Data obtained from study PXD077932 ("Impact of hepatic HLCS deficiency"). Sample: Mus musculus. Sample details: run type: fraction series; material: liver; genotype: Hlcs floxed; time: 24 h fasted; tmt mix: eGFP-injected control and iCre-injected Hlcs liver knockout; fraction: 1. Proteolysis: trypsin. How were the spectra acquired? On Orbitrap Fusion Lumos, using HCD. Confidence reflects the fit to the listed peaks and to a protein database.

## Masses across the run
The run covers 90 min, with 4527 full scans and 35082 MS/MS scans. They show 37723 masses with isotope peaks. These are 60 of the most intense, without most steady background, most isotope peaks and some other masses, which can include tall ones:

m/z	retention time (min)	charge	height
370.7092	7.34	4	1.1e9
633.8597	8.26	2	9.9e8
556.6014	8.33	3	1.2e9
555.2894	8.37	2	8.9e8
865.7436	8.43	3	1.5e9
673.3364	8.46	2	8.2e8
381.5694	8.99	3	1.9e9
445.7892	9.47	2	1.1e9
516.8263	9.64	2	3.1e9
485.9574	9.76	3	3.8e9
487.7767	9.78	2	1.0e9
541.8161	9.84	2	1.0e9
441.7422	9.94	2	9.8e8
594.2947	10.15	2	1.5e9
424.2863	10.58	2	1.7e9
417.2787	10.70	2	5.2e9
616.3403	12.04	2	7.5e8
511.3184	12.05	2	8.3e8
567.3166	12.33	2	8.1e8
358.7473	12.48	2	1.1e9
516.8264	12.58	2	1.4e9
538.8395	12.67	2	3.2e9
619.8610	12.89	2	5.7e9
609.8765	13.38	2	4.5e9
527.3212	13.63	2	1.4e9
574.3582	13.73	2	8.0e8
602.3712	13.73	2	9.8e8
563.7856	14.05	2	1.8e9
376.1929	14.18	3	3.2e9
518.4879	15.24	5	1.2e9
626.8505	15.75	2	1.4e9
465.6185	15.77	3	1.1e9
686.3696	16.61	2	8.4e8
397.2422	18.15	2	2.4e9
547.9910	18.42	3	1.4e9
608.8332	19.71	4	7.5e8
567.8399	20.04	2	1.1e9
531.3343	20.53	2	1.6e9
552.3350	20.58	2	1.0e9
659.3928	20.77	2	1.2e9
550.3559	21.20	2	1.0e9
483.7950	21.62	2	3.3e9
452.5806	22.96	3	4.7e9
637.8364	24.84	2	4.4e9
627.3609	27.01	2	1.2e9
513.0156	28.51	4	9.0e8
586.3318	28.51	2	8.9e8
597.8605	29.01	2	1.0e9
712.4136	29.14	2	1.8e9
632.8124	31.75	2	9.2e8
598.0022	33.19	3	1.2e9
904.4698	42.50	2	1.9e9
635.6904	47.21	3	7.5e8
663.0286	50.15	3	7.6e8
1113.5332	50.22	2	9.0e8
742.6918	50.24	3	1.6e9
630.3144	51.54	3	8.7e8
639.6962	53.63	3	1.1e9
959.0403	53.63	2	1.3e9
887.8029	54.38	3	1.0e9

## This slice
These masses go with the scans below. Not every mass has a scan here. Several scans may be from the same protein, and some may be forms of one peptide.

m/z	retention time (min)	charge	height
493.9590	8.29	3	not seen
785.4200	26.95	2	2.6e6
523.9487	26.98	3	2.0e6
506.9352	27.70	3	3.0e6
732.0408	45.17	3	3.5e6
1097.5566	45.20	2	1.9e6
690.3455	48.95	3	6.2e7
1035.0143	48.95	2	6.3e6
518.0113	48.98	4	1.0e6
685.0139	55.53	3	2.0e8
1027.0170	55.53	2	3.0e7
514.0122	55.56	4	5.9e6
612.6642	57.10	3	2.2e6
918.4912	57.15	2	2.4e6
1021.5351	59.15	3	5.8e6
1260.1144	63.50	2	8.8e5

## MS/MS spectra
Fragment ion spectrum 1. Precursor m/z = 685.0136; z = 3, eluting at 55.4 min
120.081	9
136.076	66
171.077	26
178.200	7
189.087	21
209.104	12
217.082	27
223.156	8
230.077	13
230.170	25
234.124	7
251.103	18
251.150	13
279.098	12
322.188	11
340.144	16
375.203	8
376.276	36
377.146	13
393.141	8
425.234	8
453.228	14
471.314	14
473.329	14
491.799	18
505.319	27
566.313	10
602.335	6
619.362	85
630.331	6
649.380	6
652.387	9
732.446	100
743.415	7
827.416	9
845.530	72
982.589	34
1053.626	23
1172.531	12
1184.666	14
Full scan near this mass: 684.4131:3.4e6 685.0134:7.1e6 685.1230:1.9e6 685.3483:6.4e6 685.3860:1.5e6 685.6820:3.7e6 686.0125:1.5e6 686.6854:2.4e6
Putative peptide: TDYDNFLMAHLINEK[+229.1629]
ID confidence: almost certain, 99%
Other contenders: n/a
Labelled peaks:
120.081: imm(F)
136.076: imm(Y)
189.087: a2
209.104: internal-AH
217.082: b2
223.156: internal-HL-CO
230.077: internal-DN
230.170: tag ion
251.103: internal-DY-CO
251.150: internal-HL
279.098: internal-DY
322.188: internal-AHL
340.144: internal-MAH
375.203: internal-NFL
376.276: y1
377.146: internal-DNF
393.141: internal-YDN
453.228: internal-LMAH
491.799: y6++
505.319: y2
602.335: y3-NH3
619.362: y3
649.380: y9++
732.446: y4
845.530: y5
982.589: y6
1053.626: y7
1184.666: y8

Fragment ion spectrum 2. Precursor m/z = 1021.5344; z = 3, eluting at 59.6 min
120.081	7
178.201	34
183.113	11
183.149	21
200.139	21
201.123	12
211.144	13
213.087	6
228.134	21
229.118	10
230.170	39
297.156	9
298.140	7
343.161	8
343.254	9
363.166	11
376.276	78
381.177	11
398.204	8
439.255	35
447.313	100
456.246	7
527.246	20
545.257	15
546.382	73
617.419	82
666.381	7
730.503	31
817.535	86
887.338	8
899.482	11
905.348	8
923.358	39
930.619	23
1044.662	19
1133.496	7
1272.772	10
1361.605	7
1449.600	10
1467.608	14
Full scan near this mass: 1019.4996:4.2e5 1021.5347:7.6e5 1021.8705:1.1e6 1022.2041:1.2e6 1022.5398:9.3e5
Putative peptide: QVSTEPSSTSSSSSDPILDLNISLAVAK[+229.1629]
ID confidence: highly likely, 90%
Other contenders: n/a
Labelled peaks:
183.113: internal-IS-H2O
183.149: internal-PI-CO
200.139: a2
201.123: internal-IS
211.144: internal-PI
213.087: internal-DP
228.134: b2
229.118: internal-LD
230.170: tag ion
297.156: b3-H2O
298.140: b3-NH3
343.161: internal-DLN
376.276: y1
398.204: b4-H2O
439.255: internal-DPIL
447.313: y2
456.246: internal-LDLN
527.246: b5-H2O
545.257: b5
546.382: y3
617.419: y4
666.381: internal-PILDLN
730.503: y5
817.535: y6
930.619: y7
1044.662: y8
1272.772: y10
1449.600: b15-H2O
1467.608: b15

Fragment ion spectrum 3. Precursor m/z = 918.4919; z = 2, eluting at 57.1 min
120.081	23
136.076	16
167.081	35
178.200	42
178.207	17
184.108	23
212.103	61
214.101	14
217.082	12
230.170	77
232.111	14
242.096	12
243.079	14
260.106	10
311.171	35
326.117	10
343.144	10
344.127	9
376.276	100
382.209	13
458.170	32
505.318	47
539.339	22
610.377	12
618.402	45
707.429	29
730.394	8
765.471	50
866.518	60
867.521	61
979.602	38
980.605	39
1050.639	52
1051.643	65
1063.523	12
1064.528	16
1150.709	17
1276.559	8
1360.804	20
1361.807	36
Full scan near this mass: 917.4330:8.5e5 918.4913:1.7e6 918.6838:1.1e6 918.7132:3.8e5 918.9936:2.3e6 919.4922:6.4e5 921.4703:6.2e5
Putative peptide: QMTDPNVALTFLEK[+229.1629]
ID confidence: almost certain, 99%
Other contenders: n/a
Labelled peaks:
120.081: imm(F)
184.108: internal-PN-CO
212.103: internal-PN
217.082: internal-TD
230.170: tag ion
232.111: a2
242.096: b2-H2O
243.079: b2-NH3
260.106: b2
311.171: internal-PNV
343.144: b3-H2O
344.127: b3-NH3
376.276: y1
382.209: internal-PNVA
458.170: b4-H2O
505.318: y2
618.402: y3
765.471: y4
866.518: y5
867.521: y5 isotope
979.602: y6
980.605: y6 isotope
1050.639: y7
1051.643: y7 isotope
1360.804: y10

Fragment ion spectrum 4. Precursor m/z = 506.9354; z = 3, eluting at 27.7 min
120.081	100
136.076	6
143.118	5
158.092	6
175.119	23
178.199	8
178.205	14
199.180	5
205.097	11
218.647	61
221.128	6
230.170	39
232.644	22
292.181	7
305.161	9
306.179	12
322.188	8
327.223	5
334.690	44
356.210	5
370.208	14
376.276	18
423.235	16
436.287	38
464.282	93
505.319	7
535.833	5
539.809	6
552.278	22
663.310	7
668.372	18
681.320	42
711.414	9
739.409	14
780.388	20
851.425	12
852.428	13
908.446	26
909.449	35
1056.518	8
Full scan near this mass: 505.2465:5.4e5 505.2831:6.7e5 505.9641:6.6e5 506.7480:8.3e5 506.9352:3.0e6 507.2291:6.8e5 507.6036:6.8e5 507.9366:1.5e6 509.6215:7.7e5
Putative peptide: [+229.1629]-PHFGAVEETFR
ID confidence: almost certain, 99%
Other contenders: n/a
Labelled peaks:
120.081: imm(F)
158.092: y1-NH3
175.119: y1
205.097: internal-FG
230.170: tag ion
232.644: b2++
305.161: y2-NH3
306.179: b3++
322.188: y2
327.223: b1
334.690: b4++
370.208: b5++
423.235: y3
436.287: a2
464.282: b2
552.278: y4
663.310: y5-H2O
668.372: b4
681.320: y5
711.414: a5
739.409: b5
780.388: y6
851.425: y7
908.446: y8

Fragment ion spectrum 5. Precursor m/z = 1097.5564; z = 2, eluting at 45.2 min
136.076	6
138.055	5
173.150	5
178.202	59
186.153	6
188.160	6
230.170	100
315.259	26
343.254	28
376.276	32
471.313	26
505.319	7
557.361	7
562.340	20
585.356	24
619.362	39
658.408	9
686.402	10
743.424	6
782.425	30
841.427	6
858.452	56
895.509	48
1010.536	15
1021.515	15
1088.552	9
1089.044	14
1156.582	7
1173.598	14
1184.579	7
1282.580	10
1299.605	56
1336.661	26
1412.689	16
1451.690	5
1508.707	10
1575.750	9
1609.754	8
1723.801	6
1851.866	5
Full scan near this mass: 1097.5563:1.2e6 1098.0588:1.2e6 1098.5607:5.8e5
Putative peptide: [+229.1629]-IQNTGDYYDLYGGEK[+229.1629]
ID confidence: almost certain, 99%
Other contenders: n/a
Labelled peaks:
136.076: imm(Y)
230.170: tag ion
315.259: a1
343.254: b1
376.276: y1
471.313: b2
505.319: y2
557.361: a3
562.340: y3
585.356: b3
619.362: y4
658.408: a4
686.402: b4
743.424: b5
782.425: y5
841.427: b6-NH3
858.452: b6
895.509: y6
1010.536: y7
1021.515: b7
1088.552: prec-H2O++
1089.044: prec-NH3++
1156.582: y8-NH3
1173.598: y8
1184.579: b8
1282.580: b9-NH3
1299.605: b9
1336.661: y9
1412.689: b10
1451.690: y10
1508.707: y11
1575.750: b11
1609.754: y12
1723.801: y13
1851.866: y14

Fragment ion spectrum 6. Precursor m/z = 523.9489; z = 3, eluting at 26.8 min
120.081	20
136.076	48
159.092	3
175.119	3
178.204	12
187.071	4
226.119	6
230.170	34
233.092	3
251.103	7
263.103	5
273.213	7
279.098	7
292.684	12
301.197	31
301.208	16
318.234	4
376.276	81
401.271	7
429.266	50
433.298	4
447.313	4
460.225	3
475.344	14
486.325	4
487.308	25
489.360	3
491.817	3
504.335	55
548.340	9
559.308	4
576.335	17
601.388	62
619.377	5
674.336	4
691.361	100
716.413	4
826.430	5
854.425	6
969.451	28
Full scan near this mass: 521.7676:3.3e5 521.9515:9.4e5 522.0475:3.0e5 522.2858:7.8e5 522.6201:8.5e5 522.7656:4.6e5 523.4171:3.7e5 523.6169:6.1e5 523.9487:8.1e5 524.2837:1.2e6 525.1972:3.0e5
Putative peptide: [+229.1629]-AQFDYDPQK[+229.1629]
ID confidence: almost certain, 99%
Other contenders: n/a
Labelled peaks:
120.081: imm(F)
136.076: imm(Y)
226.119: internal-PQ
230.170: tag ion
251.103: internal-DY-CO
263.103: internal-FD
273.213: a1
279.098: internal-DY
292.684: y3-NH3++
301.197: y3++
301.208: b1
376.276: y1
401.271: a2
429.266: b2
486.325: y2-H2O
487.308: y2-NH3
504.335: y2
548.340: a3
559.308: b3-NH3
576.335: b3
601.388: y3
674.336: b4-NH3
691.361: b4
716.413: y4
826.430: a5
854.425: b5
969.451: b6

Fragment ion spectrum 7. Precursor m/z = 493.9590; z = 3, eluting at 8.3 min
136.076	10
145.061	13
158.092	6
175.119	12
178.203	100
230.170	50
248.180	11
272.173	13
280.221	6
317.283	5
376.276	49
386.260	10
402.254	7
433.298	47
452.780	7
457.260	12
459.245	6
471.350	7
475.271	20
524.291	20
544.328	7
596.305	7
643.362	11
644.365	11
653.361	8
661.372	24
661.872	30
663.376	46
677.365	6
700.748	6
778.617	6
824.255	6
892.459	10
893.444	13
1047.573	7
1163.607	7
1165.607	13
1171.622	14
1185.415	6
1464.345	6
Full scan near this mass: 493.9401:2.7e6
Putative peptide: [+229.1629]-K[+229.1629]SEEDGK[+229.1629]
ID confidence: about even, 60%
Other contenders: n/a
Labelled peaks:
230.170: tag ion
376.276: y1
402.254: b3++
433.298: y2
524.291: b5++
677.365: y4
893.444: y6
1047.573: b5

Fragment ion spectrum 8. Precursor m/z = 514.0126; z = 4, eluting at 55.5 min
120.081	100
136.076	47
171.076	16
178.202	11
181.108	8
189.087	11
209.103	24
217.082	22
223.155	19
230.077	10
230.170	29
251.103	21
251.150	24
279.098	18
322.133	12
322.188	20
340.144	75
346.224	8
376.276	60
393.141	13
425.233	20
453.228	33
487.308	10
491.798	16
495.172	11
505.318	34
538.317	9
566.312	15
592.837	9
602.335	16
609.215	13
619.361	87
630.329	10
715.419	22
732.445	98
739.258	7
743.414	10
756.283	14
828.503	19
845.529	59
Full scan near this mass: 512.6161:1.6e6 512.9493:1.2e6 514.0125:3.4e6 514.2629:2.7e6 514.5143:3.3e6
The same neutral mass as scan 1, in a different charge state and at about the same time. Shared peaks include that scan's b2, y1, y2, y3, y4, y5 and y6++.
Putative peptide: TDYDNFLMAHLINEK[+229.1629]
ID confidence: almost certain, 99%
Other contenders: n/a
Labelled peaks:
120.081: imm(F)
136.076: imm(Y)
181.108: internal-AH-CO
189.087: a2
209.103: internal-AH
217.082: b2
223.155: internal-HL-CO
230.077: internal-DN
230.170: tag ion
251.103: internal-DY-CO
251.150: internal-HL
279.098: internal-DY
322.188: internal-AHL
340.144: internal-MAH
376.276: y1
393.141: internal-YDN
453.228: internal-LMAH
487.308: y2-H2O
491.798: y6++
495.172: b4
505.318: y2
592.837: y8++
602.335: y3-NH3
609.215: b5
619.361: y3
715.419: y4-NH3
732.445: y4
739.258: b6-NH3
756.283: b6
828.503: y5-NH3
845.529: y5

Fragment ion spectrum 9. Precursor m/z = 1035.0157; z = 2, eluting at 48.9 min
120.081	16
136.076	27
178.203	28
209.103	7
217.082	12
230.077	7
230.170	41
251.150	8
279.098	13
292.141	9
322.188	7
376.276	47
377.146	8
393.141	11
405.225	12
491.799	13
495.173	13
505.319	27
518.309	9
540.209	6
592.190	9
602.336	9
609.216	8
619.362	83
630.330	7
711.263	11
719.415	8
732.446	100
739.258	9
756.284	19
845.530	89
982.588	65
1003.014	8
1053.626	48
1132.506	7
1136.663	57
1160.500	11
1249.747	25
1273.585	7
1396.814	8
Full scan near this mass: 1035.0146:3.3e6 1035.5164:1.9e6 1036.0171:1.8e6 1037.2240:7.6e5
Against scan 8, the neutral mass is about 16.00 Da heavier. Shared peaks include that scan's b4, b5, b6, y1, y2, y3, y4 and y5.
Putative peptide: TDYDNFLM[+15.9949]AHLINEK[+229.1629]
ID confidence: almost certain, 99%
Other contenders: n/a
Labelled peaks:
120.081: imm(F)
136.076: imm(Y)
209.103: internal-AH
217.082: b2
230.077: internal-DN
230.170: tag ion
251.150: internal-HL
279.098: internal-DY
322.188: internal-AHL
376.276: y1
377.146: internal-DNF
393.141: internal-YDN
495.173: b4
505.319: y2
518.309: y7-H2O++
540.209: internal-YDNF
592.190: b5-NH3
602.336: y3-NH3
609.216: b5
619.362: y3
732.446: y4
739.258: b6-NH3
756.284: b6
845.530: y5
982.588: y6
1003.014: prec-CH4SO++
1053.626: y7
1136.663: y8-CH4SO
1160.500: b10-CH4SO
1249.747: y9-CH4SO
1273.585: b11-CH4SO
1396.814: y10-CH4SO

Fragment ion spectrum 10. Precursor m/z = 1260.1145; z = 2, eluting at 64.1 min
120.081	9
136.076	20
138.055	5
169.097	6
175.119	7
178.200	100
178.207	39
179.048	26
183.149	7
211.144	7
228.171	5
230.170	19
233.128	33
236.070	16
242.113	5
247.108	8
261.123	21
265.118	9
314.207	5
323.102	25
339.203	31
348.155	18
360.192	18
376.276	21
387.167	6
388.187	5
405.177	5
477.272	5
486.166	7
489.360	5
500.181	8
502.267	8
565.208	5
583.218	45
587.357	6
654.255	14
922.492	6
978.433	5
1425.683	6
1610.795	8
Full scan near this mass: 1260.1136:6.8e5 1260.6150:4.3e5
Putative peptide: none found

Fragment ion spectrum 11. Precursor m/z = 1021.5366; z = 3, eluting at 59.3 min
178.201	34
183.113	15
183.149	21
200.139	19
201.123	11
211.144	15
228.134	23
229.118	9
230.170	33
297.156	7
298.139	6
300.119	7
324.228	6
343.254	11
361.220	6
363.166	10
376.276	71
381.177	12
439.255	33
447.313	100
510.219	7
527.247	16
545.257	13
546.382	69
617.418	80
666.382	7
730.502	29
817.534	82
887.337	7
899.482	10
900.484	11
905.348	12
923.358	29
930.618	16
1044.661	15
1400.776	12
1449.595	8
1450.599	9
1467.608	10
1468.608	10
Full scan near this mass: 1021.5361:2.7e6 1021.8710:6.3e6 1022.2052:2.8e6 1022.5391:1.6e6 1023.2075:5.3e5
The same precursor as scan 2 and at about the same time. Recurring here: that scan's y1, y2, y3, y4, y5, y6, y7 and y8.
Putative peptide: QVSTEPSSTSSSSSDPILDLNISLAVAK[+229.1629]
ID confidence: highly likely, 90%
Other contenders: n/a
Labelled peaks:
183.113: internal-IS-H2O
183.149: internal-PI-CO
200.139: a2
201.123: internal-IS
211.144: internal-PI
228.134: b2
229.118: internal-LD
230.170: tag ion
297.156: b3-H2O
298.139: b3-NH3
300.119: internal-SDP
324.228: internal-PIL
376.276: y1
439.255: internal-DPIL
447.313: y2
527.247: b5-H2O
545.257: b5
546.382: y3
617.418: y4
666.382: internal-PILDLN
730.502: y5
817.534: y6
930.618: y7
1044.661: y8
1449.595: b15-H2O
1450.599: b15-H2O isotope
1467.608: b15
1468.608: b15 isotope

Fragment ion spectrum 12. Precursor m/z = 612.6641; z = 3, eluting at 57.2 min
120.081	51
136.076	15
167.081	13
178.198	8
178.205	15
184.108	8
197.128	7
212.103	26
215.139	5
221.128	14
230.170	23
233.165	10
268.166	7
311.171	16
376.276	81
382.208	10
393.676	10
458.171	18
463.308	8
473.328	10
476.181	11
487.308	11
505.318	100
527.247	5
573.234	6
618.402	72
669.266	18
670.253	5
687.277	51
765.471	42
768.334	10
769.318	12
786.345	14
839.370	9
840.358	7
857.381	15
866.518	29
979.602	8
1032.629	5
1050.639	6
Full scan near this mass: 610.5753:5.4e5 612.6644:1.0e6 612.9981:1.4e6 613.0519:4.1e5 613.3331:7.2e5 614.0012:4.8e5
Same neutral mass as scan 3, at another charge and at about the same time. Recurring here: that scan's y1, y2, y3, y4, y5, y6 and y7.
Putative peptide: QMTDPNVALTFLEK[+229.1629]
ID confidence: almost certain, 99%
Other contenders: n/a
Labelled peaks:
120.081: imm(F)
184.108: internal-PN-CO
197.128: internal-LT-H2O
212.103: internal-PN
215.139: internal-LT
230.170: tag ion
311.171: internal-PNV
376.276: y1
382.208: internal-PNVA
458.171: b4-H2O
476.181: b4
487.308: y2-H2O
505.318: y2
573.234: b5
618.402: y3
669.266: b6-H2O
670.253: b6-NH3
687.277: b6
765.471: y4
768.334: b7-H2O
769.318: b7-NH3
786.345: b7
839.370: b8-H2O
840.358: b8-NH3
857.381: b8
866.518: y5
979.602: y6
1032.629: y7-H2O
1050.639: y7

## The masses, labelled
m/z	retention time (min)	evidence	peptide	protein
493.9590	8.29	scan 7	[+229.1629]-K[+229.1629]SEEDGK[+229.1629] (uncertain)	Mpp1, if the peptide is right
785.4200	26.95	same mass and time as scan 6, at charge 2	[+229.1629]-AQFDYDPQK[+229.1629]	Mpp1
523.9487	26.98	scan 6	[+229.1629]-AQFDYDPQK[+229.1629]	Mpp1
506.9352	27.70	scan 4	[+229.1629]-PHFGAVEETFR	Hsdl2
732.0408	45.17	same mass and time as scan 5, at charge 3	[+229.1629]-IQNTGDYYDLYGGEK[+229.1629]	Ptpn11
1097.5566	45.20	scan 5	[+229.1629]-IQNTGDYYDLYGGEK[+229.1629]	Ptpn11
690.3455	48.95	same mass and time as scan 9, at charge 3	TDYDNFLM[+15.9949]AHLINEK[+229.1629]	Mup1 (or a close relative)
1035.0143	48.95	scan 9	TDYDNFLM[+15.9949]AHLINEK[+229.1629]	Mup1 (or a close relative)
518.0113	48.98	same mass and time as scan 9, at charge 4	TDYDNFLM[+15.9949]AHLINEK[+229.1629]	Mup1 (or a close relative)
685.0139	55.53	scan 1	TDYDNFLMAHLINEK[+229.1629]	Mup1 (or a close relative)
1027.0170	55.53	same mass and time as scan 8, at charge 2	TDYDNFLMAHLINEK[+229.1629]	Mup1 (or a close relative)
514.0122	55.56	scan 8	TDYDNFLMAHLINEK[+229.1629]	Mup1 (or a close relative)
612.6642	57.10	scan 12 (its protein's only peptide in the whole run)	QMTDPNVALTFLEK[+229.1629]	Psmd13 (rests on one peptide)
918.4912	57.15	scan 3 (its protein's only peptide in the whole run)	QMTDPNVALTFLEK[+229.1629]	Psmd13 (rests on one peptide)
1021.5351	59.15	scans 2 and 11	QVSTEPSSTSSSSSDPILDLNISLAVAK[+229.1629]	Nherf1
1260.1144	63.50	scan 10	unknown	-